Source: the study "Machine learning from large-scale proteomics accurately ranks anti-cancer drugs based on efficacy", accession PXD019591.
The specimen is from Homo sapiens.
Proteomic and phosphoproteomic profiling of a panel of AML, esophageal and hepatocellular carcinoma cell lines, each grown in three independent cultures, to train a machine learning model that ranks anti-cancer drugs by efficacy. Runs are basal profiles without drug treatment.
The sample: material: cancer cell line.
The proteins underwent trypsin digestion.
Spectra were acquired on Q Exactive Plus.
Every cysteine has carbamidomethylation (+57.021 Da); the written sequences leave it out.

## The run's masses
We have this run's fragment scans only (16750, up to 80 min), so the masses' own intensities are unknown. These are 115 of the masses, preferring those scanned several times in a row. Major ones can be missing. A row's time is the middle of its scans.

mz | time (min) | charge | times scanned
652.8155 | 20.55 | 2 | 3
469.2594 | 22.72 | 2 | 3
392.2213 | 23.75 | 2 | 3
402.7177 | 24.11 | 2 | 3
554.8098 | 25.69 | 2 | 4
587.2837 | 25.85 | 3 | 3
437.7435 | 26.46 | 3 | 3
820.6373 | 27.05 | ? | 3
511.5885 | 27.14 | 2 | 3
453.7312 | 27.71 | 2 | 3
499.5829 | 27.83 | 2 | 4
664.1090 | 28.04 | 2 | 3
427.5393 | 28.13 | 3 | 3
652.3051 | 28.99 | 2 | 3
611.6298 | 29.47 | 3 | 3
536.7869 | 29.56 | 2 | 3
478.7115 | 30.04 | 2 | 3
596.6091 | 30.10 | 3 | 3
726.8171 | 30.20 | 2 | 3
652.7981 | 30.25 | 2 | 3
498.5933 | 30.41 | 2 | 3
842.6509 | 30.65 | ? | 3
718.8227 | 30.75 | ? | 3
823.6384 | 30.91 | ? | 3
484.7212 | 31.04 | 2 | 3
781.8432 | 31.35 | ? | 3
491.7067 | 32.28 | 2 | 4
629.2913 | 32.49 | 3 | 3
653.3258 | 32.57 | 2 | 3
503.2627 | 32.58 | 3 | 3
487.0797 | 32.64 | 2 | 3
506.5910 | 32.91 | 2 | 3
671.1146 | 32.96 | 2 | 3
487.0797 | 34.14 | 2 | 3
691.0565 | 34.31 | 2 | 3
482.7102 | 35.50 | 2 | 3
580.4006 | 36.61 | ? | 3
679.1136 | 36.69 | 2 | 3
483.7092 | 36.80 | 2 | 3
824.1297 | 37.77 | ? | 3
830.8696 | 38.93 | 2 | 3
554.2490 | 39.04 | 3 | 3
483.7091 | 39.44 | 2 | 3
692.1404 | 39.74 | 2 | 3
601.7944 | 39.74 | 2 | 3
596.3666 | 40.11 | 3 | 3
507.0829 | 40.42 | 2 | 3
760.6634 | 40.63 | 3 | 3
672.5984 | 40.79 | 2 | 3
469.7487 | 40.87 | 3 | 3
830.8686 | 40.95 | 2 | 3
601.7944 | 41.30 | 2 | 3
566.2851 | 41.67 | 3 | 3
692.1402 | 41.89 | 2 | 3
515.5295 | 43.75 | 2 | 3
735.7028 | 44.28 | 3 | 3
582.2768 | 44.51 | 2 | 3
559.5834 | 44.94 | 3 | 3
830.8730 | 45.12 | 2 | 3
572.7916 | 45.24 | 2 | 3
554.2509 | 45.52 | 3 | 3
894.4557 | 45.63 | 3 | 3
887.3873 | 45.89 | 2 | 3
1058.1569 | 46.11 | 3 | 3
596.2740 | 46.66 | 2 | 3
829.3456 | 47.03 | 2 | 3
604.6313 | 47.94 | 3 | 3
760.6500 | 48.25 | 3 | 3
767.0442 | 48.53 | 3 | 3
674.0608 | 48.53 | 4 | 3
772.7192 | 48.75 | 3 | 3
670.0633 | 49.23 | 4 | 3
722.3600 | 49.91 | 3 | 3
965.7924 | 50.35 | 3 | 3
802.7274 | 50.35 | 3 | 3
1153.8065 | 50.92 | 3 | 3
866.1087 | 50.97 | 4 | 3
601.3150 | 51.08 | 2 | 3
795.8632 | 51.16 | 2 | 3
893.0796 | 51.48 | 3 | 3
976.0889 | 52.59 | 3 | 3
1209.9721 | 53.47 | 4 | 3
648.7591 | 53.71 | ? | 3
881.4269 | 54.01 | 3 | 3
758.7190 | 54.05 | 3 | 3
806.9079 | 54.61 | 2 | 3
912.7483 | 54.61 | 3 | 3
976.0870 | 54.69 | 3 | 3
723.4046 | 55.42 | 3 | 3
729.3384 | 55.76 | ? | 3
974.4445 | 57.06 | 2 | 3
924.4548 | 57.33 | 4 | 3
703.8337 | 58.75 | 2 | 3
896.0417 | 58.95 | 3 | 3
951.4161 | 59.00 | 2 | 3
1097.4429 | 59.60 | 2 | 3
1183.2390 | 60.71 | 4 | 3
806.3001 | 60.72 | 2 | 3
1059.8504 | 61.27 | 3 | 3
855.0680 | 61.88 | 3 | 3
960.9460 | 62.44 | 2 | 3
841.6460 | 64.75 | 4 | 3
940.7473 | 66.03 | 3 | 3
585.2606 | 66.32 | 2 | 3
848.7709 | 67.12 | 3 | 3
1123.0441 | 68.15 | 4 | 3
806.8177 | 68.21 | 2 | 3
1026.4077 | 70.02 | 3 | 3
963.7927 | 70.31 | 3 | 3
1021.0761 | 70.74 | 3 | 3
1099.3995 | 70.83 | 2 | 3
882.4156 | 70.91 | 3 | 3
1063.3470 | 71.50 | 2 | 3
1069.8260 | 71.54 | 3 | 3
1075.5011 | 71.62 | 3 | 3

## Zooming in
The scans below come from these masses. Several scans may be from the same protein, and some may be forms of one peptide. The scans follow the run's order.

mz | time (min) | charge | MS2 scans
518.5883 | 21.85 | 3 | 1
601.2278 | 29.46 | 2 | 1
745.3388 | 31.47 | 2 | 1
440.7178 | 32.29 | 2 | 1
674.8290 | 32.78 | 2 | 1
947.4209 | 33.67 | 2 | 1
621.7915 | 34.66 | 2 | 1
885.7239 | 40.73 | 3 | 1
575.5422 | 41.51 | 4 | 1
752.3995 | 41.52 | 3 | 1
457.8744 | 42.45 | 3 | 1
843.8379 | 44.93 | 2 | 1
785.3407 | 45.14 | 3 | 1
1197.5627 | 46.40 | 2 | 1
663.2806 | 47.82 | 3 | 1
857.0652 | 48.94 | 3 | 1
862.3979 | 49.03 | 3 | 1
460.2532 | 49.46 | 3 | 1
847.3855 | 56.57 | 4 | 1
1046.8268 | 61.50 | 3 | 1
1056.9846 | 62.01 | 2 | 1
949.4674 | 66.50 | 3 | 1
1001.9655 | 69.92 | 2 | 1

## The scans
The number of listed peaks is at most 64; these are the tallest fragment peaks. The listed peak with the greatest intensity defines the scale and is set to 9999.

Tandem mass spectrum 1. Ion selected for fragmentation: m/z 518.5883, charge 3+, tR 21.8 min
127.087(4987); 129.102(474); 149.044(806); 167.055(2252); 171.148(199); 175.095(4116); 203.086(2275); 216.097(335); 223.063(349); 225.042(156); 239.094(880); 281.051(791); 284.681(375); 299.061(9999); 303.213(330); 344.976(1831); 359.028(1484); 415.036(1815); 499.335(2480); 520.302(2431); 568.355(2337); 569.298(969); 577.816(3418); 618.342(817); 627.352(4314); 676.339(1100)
Explained peaks: 303.213 [y2] | 499.335 [y4] | 569.298 [y9 2+] | 676.339 [y11 2+] | 203.086 [b2] | 568.355 [y5-H3PO4] | 284.681 [y5-H3PO4 2+] | 520.302 [y9-H3PO4 2+] | 577.816 [y10-H3PO4 2+] | 627.352 [y11-H3PO4 2+]
Leading candidate: AMVDSQQKS[Phospho]PVKR (0.99)

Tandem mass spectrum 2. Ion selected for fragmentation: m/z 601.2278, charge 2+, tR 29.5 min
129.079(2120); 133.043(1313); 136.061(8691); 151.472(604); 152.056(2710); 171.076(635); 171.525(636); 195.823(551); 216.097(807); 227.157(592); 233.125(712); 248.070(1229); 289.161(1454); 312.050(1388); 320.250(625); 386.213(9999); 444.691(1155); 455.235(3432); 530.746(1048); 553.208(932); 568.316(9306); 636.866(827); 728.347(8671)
Explained peaks: 289.161 [y3] | 386.213 [y4] | 553.208 [y5] | 216.097 [b3] | 455.235 [y5-H3PO4] | 568.316 [y6-H3PO4] | 728.347 [y7-H3PO4] | 444.691 [y8-H3PO4 2+] | 248.070 [internal-SC] | 133.043 [immonium C(cam)]
Leading candidate: AGSCCLS[Phospho]PGGR (0.99)

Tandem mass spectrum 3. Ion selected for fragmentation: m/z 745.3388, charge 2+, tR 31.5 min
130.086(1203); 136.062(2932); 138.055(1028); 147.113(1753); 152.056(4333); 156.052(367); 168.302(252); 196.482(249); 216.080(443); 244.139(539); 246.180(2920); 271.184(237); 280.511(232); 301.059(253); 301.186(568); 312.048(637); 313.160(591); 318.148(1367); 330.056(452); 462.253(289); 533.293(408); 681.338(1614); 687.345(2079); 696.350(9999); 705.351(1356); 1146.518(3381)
Explained peaks: 147.113 [y1] | 246.180 [y2] | 462.253 [y4] | 533.293 [y5] | 244.139 [b2] | 130.086 [y1-NH3] | 313.160 [b3-H3PO4] | 1146.518 [b12-H3PO4] | 696.350 [precursor-H3PO4 2+]
Leading candidate: RSS[Phospho]MGSTAVATDVK (0.50); or RSSMGS[Phospho]TAVATDVK (0.20); or RSSMGST[Phospho]AVATDVK (0.15); or something unlisted (0.15)

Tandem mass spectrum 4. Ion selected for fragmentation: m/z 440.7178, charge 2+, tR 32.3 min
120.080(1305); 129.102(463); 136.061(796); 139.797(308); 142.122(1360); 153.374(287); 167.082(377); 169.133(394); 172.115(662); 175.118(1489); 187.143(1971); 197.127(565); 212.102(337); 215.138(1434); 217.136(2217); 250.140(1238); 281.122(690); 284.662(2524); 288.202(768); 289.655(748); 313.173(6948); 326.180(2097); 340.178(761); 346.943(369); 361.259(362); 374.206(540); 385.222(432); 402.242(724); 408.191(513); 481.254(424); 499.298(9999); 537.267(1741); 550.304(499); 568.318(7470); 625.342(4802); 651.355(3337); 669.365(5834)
Explained peaks: 175.118 [y1] | 288.202 [y2] | 402.242 [y3] | 499.298 [y4] | 215.138 [b2] | 385.222 [y3-NH3] | 568.318 [y5-H3PO4] | 284.662 [y5-H3PO4 2+] | 669.365 [y6-H3PO4] | 197.127 [b2-H2O] | 187.143 [a2] | 212.102 [internal-PN]
Leading candidate: ITS[Phospho]PNIR (0.99)

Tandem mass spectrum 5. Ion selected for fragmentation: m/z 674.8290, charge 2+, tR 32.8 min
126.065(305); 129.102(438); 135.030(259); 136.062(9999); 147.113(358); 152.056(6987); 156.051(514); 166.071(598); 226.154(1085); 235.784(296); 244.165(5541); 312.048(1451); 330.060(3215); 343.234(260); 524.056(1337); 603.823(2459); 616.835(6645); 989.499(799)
Explained peaks: 147.113 [y1] | 244.165 [y2] | 343.234 [y3] | 129.102 [y1-H2O] | 226.154 [y2-H2O]
Leading candidate: [Acetyl]-ATSPQKS[Phospho]PSVPK (0.70); or [Acetyl]-ATSPQKSPS[Phospho]VPK (0.10); or [Acetyl]-ATS[Phospho]PQKSPSVPK (0.05); or something unlisted (0.15)

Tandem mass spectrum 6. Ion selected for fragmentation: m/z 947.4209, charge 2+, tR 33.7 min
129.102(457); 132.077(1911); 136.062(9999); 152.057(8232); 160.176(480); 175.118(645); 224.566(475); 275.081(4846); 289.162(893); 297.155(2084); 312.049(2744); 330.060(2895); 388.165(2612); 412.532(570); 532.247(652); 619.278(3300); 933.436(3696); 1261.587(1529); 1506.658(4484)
Explained peaks: 175.118 [y1] | 289.162 [y2] | 532.247 [y5] | 619.278 [y6] | 933.436 [y9] | 1261.587 [y12] | 275.081 [b2] | 388.165 [b3]
Leading candidate: NCLGTSEAQSNLSGGENR (0.90)

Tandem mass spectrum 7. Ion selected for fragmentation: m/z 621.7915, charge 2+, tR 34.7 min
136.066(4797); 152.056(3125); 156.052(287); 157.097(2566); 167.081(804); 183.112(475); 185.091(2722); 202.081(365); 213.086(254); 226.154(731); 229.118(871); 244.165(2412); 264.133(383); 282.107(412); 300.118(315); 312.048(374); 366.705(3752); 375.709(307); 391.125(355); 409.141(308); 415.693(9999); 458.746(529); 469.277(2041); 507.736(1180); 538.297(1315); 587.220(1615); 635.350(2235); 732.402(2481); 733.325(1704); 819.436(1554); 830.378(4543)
Explained peaks: none
Leading candidate: unassigned

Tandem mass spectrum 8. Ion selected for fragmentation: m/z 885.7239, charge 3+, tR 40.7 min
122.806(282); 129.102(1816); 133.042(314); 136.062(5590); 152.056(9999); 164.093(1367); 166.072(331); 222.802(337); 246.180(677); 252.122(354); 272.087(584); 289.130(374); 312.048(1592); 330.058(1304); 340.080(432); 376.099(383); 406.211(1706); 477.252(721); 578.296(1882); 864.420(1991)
Explained peaks: 246.180 [y2] | 406.211 [y3] | 477.252 [y4] | 578.296 [y5] | 864.420 [b9] | 289.130 [b6-NH3 2+] | 133.042 [immonium C(cam)]
Leading candidate: KGGSYTQAASSDSAQGS[Phospho]DVSLTACKV (0.15); or KGGSYTQAASSDSAQGSDVS[Phospho]LTACKV (0.15); or KGGSYTQAASSDS[Phospho]AQGSDVSLTACKV (0.10); or KGGSYTQAASS[Phospho]DSAQGSDVSLTACKV (0.10); or something unlisted (0.50)

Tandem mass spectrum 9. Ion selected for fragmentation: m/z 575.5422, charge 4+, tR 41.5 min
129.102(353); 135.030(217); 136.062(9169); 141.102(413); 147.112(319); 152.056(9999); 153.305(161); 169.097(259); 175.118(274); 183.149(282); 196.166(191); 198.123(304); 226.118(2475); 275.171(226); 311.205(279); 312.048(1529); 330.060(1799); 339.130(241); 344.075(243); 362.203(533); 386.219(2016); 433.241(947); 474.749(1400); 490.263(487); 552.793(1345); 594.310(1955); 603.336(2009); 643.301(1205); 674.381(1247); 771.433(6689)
Explained peaks: 147.112 [y1] | 275.171 [y3] | 362.203 [y4] | 433.241 [y5] | 603.336 [y7] | 674.381 [y8] | 771.433 [y9] | 386.219 [y9 2+] | 129.102 [y1-H2O] | 490.263 [y11-NH3 2+] | 226.118 [b2-H2O] | 474.749 [b9-H3PO4 2+] | 552.793 [b11-H3PO4 2+] | 643.301 [b12-H2O 2+] | 141.102 [internal-PA-CO] | 169.097 [internal-PA]
Leading candidate: DKRPLS[Phospho]GPDVGTPQPAGLASGAK (0.80); or DKRPLSGPDVGT[Phospho]PQPAGLASGAK (0.10)

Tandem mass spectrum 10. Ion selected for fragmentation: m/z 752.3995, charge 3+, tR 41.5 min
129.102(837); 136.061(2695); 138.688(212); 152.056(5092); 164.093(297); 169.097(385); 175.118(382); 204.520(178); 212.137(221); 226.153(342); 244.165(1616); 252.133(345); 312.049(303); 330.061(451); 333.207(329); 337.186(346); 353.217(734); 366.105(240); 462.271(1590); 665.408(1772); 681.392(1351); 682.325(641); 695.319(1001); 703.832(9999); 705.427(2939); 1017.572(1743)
Explained peaks: 244.165 [y2] | 705.427 [y7] | 353.217 [y7 2+] | 681.392 [b7] | 1017.572 [b11] | 129.102 [y1-H2O] | 226.153 [y2-H2O] | 337.186 [internal-PAAP] | 366.105 [internal-PST[Phospho]] | 462.271 [internal-PPPAV]
Leading candidate: LKAEPAAPPAAPST[Phospho]PAPPPAVPK (0.45); or LKAEPAAPPAAPS[Phospho]TPAPPPAVPK (0.15); or something unlisted (0.40)

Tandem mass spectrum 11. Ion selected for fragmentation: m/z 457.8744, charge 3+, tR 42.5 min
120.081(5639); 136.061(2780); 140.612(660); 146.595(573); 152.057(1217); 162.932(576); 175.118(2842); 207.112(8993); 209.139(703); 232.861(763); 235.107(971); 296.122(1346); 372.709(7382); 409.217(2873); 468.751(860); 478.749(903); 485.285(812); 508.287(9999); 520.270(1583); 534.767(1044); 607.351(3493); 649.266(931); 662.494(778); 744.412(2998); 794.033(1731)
Explained peaks: 175.118 [y1] | 409.217 [y3] | 508.287 [y4] | 607.351 [y5] | 744.412 [y6] | 372.709 [y6 2+] | 478.749 [y8 2+] | 235.107 [b2] | 520.270 [y9-H3PO4 2+] | 207.112 [a2] | 120.081 [immonium F]
Leading candidate: SFT[Phospho]PDHVVYAR (0.99)

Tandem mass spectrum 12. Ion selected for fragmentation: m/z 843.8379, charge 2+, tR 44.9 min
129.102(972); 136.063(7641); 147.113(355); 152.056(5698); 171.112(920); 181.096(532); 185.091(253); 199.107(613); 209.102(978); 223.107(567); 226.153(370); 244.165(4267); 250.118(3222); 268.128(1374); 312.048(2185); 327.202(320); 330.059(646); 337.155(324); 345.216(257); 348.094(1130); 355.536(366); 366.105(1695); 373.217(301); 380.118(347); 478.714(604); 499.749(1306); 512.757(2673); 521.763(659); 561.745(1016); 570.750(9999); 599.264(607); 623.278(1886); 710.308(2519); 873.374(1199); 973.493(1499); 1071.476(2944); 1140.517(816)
Explained peaks: 147.113 [y1] | 244.165 [y2] | 623.278 [y5] | 710.308 [y6] | 873.374 [y7] | 1071.476 [y9] | 129.102 [y1-H2O] | 226.153 [y2-H2O] | 327.202 [y3-H3PO4] | 478.714 [y8-H2O 2+] | 973.493 [y9-H3PO4] | 570.750 [y10-H2O 2+] | 171.112 [internal-PT-CO] | 181.096 [internal-PT-H2O] | 185.091 [internal-SP] | 199.107 [internal-PT] | 348.094 [internal-S[Phospho]PT-H2O] | 366.105 [internal-S[Phospho]PT] | 380.118 [internal-PTT[Phospho]]
Leading candidate: YS[Phospho]PTSPTYSPTT[Phospho]PK (0.55); or YS[Phospho]PTSPTYSPT[Phospho]TPK (0.15); or YSPTS[Phospho]PTYSPTT[Phospho]PK (0.15); or something unlisted (0.15)

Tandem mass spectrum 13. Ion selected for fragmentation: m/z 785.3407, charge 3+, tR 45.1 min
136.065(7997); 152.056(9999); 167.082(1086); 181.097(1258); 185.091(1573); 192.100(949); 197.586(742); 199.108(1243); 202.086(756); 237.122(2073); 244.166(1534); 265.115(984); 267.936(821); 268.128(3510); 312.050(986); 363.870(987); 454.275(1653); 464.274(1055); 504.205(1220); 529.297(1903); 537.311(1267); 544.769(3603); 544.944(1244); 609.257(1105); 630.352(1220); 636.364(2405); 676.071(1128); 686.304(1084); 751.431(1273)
Explained peaks: 244.166 [y2] | 529.297 [y5] | 630.352 [y6] | 265.115 [b2] | 544.769 [y10-H3PO4 2+] | 237.122 [a2]
Leading candidate: YTPTSPSYSPSS[Phospho]PEYTPTSPK (0.30); or YTPTSPSYS[Phospho]PSSPEYTPTSPK (0.15); or YTPTS[Phospho]PSYSPSSPEYTPTSPK (0.10); or YTPTSPSYSPSSPEY[Phospho]TPTSPK (0.10); or something unlisted (0.35)

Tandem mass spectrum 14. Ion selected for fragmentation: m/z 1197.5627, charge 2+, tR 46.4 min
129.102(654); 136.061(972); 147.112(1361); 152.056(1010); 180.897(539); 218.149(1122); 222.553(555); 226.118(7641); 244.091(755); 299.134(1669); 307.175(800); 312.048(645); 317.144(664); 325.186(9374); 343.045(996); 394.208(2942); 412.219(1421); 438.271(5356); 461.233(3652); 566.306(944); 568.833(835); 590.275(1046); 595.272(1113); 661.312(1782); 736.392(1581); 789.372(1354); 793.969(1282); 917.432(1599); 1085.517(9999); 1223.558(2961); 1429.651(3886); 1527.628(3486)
Explained peaks: 147.112 [y1] | 218.149 [y2] | 461.233 [y4] | 590.275 [y5] | 661.312 [y6] | 789.372 [y7] | 917.432 [y8] | 1085.517 [y10] | 1527.628 [y14] | 129.102 [y1-H2O] | 1429.651 [y14-H3PO4] | 412.219 [b5-H2O] | 736.392 [b8-H2O] | 226.118 [internal-PQ] | 244.091 [internal-EN] | 317.144 [internal-GSTA] | 325.186 [internal-PQV] | 438.271 [internal-PQVL]
Leading candidate: LGSTAPQVLSTSS[Phospho]PAQQAENEAK (0.65); or LGSTAPQVLSTS[Phospho]SPAQQAENEAK (0.15); or LGSTAPQVLST[Phospho]SSPAQQAENEAK (0.05); or something unlisted (0.15)

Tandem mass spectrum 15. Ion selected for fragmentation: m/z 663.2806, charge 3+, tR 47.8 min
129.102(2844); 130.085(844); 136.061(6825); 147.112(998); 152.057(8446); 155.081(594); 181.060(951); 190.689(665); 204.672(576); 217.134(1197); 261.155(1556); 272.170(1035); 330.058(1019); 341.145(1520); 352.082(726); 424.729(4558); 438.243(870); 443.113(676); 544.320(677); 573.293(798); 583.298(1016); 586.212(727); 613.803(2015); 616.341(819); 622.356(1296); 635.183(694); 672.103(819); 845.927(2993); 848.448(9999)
Explained peaks: 147.112 [y1] | 622.356 [y5] | 848.448 [y7] | 424.729 [y7 2+] | 129.102 [y1-H2O] | 130.085 [y1-NH3] | 586.212 [b6-H3PO4] | 341.145 [internal-PEN]
Leading candidate: SQDADS[Phospho]PGSSGAPENLTFK (0.30); or S[Phospho]QDADSPGSSGAPENLTFK (0.15); or SQDADSPGSS[Phospho]GAPENLTFK (0.05); or SQDADSPGS[Phospho]SGAPENLTFK (0.05); or something unlisted (0.45)

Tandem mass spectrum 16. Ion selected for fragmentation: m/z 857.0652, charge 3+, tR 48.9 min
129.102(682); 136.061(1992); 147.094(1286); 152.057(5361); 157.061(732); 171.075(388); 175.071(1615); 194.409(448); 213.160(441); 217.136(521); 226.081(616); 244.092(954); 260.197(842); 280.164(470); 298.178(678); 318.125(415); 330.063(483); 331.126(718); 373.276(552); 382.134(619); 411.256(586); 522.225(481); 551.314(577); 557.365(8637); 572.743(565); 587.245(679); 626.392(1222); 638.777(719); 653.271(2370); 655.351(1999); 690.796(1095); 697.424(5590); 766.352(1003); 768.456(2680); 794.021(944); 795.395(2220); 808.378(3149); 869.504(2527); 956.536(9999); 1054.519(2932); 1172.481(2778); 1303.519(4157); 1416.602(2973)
Explained peaks: 260.197 [y2] | 557.365 [y5] | 795.395 [y7] | 1054.519 [y10] | 175.071 [b2] | 1172.481 [b12] | 1303.519 [b13] | 1416.602 [b14] | 129.102 [y1-H2O] | 626.392 [y6-H3PO4] | 697.424 [y7-H3PO4] | 768.456 [y8-H3PO4] | 869.504 [y9-H3PO4] | 956.536 [y10-H3PO4] | 157.061 [b2-H2O] | 244.092 [b3-H2O] | 331.126 [b4-H2O] | 213.160 [internal-LV] | 280.164 [internal-PSL-H2O] | 298.178 [internal-PSL] | 653.271 [internal-PEHSAM]
Leading candidate: SSSSSSQPEHSAMLVSTAAS[Phospho]PSLIK (0.99)

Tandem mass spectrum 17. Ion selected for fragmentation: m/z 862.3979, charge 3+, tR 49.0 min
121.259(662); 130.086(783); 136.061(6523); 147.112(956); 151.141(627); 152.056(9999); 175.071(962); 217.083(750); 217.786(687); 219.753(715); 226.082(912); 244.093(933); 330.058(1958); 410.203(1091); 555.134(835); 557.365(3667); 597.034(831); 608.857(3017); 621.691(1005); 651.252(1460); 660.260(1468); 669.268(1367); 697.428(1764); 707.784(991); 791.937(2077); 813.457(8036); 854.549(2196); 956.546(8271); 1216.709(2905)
Explained peaks: 147.112 [y1] | 557.365 [y5] | 175.071 [b2] | 651.252 [b7] | 660.260 [b13 2+] | 130.086 [y1-NH3] | 697.428 [y7-H3PO4] | 956.546 [y10-H3PO4] | 244.093 [b3-H2O] | 669.268 [internal-PEHSAM[Oxidation]]
Leading candidate: SSSSSSQPEHSAM[Oxidation]LVSTAAS[Phospho]PSLIK (0.85); or something unlisted (0.15)

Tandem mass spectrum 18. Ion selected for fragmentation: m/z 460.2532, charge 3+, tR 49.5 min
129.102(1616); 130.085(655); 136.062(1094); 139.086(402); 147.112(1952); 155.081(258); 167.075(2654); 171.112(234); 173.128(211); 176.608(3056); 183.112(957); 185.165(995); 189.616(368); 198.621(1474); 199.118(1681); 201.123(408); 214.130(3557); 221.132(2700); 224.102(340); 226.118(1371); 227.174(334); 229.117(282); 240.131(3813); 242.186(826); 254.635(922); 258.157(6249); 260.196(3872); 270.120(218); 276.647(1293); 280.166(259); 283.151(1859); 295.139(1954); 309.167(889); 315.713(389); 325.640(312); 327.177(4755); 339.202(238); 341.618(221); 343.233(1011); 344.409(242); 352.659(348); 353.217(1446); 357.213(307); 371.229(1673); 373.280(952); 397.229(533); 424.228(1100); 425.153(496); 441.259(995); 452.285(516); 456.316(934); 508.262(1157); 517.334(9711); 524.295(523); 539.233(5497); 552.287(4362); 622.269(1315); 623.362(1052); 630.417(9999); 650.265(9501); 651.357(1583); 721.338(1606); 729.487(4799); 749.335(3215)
Explained peaks: 147.112 [y1] | 260.196 [y2] | 373.280 [y3] | 517.334 [y5] | 630.417 [y6] | 315.713 [y6 2+] | 729.487 [y7] | 258.157 [b2] | 425.153 [b3] | 650.265 [b5] | 325.640 [b5 2+] | 749.335 [b6] | 129.102 [y1-H2O] | 130.085 [y1-NH3] | 242.186 [y2-H2O] | 327.177 [b3-H3PO4] | 424.228 [b4-H3PO4] | 552.287 [b5-H3PO4] | 276.647 [b5-H3PO4 2+] | 651.357 [b6-H3PO4] | 622.269 [a5] | 721.338 [a6] | 171.112 [internal-LG] | 173.128 [internal-SI-CO] | 183.112 [internal-SI-H2O] | 201.123 [internal-SI] | 226.118 [internal-PQ] | 227.174 [internal-IL] | 357.213 [internal-VLGS] | 371.229 [internal-LGSI]
Leading candidate: RTS[Phospho]PQVLGSILK (0.95)

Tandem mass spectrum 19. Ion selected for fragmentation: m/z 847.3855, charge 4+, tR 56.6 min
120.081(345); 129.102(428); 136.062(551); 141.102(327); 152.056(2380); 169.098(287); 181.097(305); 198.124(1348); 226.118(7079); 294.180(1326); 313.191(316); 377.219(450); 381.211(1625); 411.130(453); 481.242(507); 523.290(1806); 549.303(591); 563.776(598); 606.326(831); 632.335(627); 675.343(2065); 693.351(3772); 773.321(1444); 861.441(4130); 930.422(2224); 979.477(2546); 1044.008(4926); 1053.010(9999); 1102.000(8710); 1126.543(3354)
Explained peaks: 294.180 [y2] | 381.211 [y3] | 523.290 [y5] | 930.422 [y8] | 1126.543 [y10] | 563.776 [y10 2+] | 1102.000 [y19 2+] | 411.130 [b3] | 129.102 [y1-H2O] | 1053.010 [y19-H3PO4 2+] | 606.326 [b6-H3PO4] | 693.351 [b7-H3PO4] | 773.321 [b7-H2O] | 861.441 [b9-H3PO4] | 141.102 [internal-PA-CO] | 169.098 [internal-PA] | 198.124 [internal-PQ-CO] | 226.118 [internal-PQ] | 549.303 [internal-PPVSPA] | 120.081 [immonium F]
Leading candidate: TQT[Phospho]PPVSPAPQPTEERLPSS[Phospho]PVYEDAASFK (0.45); or T[Phospho]QTPPVSPAPQPTEERLPSS[Phospho]PVYEDAASFK (0.20); or TQT[Phospho]PPVSPAPQPTEERLPS[Phospho]SPVYEDAASFK (0.10); or TQT[Phospho]PPVSPAPQPT[Phospho]EERLPSSPVYEDAASFK (0.05); or something unlisted (0.20)

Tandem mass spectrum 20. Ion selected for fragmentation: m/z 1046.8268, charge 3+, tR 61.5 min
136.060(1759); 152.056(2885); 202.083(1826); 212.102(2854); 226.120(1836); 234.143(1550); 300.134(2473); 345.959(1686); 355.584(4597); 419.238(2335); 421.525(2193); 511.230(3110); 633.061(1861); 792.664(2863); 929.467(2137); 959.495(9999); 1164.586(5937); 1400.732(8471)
Explained peaks: 234.143 [y2] | 959.495 [y9] | 1400.732 [y14] | 202.083 [b2]
Leading candidate: NSPMAQT[Phospho]PPCHLPNIPGVTSPGTLIEDSK (0.55); or NS[Phospho]PMAQTPPCHLPNIPGVTSPGTLIEDSK (0.05); or something unlisted (0.40)

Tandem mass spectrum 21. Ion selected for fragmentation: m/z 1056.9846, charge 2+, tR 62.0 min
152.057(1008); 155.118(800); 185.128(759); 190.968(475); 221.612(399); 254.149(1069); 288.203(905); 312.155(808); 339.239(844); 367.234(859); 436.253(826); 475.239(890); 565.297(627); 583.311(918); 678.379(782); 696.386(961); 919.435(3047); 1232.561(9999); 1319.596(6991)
Explained peaks: 475.239 [y3] | 919.435 [y8] | 1232.561 [y11] | 1319.596 [y12] | 185.128 [b2] | 254.149 [b3-H3PO4] | 367.234 [b4-H3PO4] | 583.311 [b6-H3PO4] | 696.386 [b7-H3PO4]
Leading candidate: ALS[Phospho]IESLSPTDSSNGVNWR (0.65); or ALSIES[Phospho]LSPTDSSNGVNWR (0.25)

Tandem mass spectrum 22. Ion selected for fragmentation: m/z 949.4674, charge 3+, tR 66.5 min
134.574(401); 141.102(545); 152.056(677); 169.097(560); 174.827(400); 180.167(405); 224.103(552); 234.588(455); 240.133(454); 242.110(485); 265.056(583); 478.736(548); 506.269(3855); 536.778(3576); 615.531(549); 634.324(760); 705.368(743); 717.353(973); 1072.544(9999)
Explained peaks: 506.269 [y4] | 634.324 [y5] | 705.368 [y6] | 1072.544 [y10] | 536.778 [y10 2+] | 242.110 [b3] | 717.353 [b7] | 224.103 [b3-H2O] | 141.102 [internal-PA-CO] | 169.097 [internal-PA] | 240.133 [internal-PAA] | 265.056 [internal-S[Phospho]P]
Leading candidate: SPGSIFQPQLADVS[Phospho]PGLPAAQAQPSFR (0.50); or S[Phospho]PGSIFQPQLADVSPGLPAAQAQPSFR (0.05); or something unlisted (0.45)

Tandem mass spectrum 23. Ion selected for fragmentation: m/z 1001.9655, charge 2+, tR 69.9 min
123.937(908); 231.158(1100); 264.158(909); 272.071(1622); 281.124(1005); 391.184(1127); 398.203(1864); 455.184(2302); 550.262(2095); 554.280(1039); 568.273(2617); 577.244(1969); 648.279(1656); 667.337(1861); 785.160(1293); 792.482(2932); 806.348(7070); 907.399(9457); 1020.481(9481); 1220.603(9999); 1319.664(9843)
Explained peaks: 391.184 [y3] | 577.244 [y5] | 648.279 [y6] | 806.348 [y8] | 907.399 [y9] | 1020.481 [y10] | 1220.603 [y12] | 1319.664 [y13]
Leading candidate: STS[Phospho]QSIVSLLTGTAGEDEK (0.30); or S[Phospho]TSQSIVSLLTGTAGEDEK (0.25); or STSQS[Phospho]IVSLLTGTAGEDEK (0.20); or ST[Phospho]SQSIVSLLTGTAGEDEK (0.15)

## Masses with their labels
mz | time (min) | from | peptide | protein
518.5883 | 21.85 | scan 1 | AMVDSQQKS[Phospho]PVKR | DST (or a close relative)
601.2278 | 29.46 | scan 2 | AGSCCLS[Phospho]PGGR | MRTFA
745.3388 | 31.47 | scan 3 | RSS[Phospho]MGSTAVATDVK (site uncertain) | BAIAP2L2
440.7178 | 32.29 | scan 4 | ITS[Phospho]PNIR | TCF20
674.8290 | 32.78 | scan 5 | [Acetyl]-ATSPQKS[Phospho]PSVPK (site uncertain) | PARVA
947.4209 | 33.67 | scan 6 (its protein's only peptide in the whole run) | NCLGTSEAQSNLSGGENR | GRHL2 (rests on one peptide)
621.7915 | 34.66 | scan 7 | unlabelled | -
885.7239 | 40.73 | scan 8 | KGGSYTQAASSDSAQGS[Phospho]DVSLTACKV (only a guess) | HLA-A, if the peptide is right
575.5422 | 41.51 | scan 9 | DKRPLS[Phospho]GPDVGTPQPAGLASGAK (site uncertain) | PAK4
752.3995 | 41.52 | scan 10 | LKAEPAAPPAAPST[Phospho]PAPPPAVPK (only a guess) | PRRC2A, if the peptide is right
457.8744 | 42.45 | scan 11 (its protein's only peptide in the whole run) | SFT[Phospho]PDHVVYAR | CAVIN1 (rests on one peptide)
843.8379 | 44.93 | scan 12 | YS[Phospho]PTSPTYSPTT[Phospho]PK (site uncertain) | POLR2A
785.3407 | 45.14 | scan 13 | YTPTSPSYSPSS[Phospho]PEYTPTSPK (only a guess) | POLR2A, if the peptide is right
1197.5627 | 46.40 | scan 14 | LGSTAPQVLSTSS[Phospho]PAQQAENEAK (site uncertain) | NSFL1C
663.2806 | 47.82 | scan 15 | SQDADS[Phospho]PGSSGAPENLTFK (only a guess) | AFDN, if the peptide is right
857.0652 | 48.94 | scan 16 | SSSSSSQPEHSAMLVSTAAS[Phospho]PSLIK | TMPO
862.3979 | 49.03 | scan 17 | SSSSSSQPEHSAM[Oxidation]LVSTAAS[Phospho]PSLIK | TMPO
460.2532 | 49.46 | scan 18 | RTS[Phospho]PQVLGSILK | NUFIP2
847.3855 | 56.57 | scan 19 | TQT[Phospho]PPVSPAPQPTEERLPSS[Phospho]PVYEDAASFK (only a guess) | CTTN, if the peptide is right
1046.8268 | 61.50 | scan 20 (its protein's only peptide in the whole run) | NSPMAQT[Phospho]PPCHLPNIPGVTSPGTLIEDSK (uncertain) | EIF4EBP2, if the peptide is right (rests on one peptide)
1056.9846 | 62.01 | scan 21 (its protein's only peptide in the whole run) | ALS[Phospho]IESLSPTDSSNGVNWR (site uncertain) | STARD13 (rests on one peptide)
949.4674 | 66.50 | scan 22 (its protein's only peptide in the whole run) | SPGSIFQPQLADVS[Phospho]PGLPAAQAQPSFR (uncertain) | CUL7, if the peptide is right (rests on one peptide)
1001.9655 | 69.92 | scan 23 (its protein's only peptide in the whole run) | STS[Phospho]QSIVSLLTGTAGEDEK (site uncertain) | USP43 (rests on one peptide)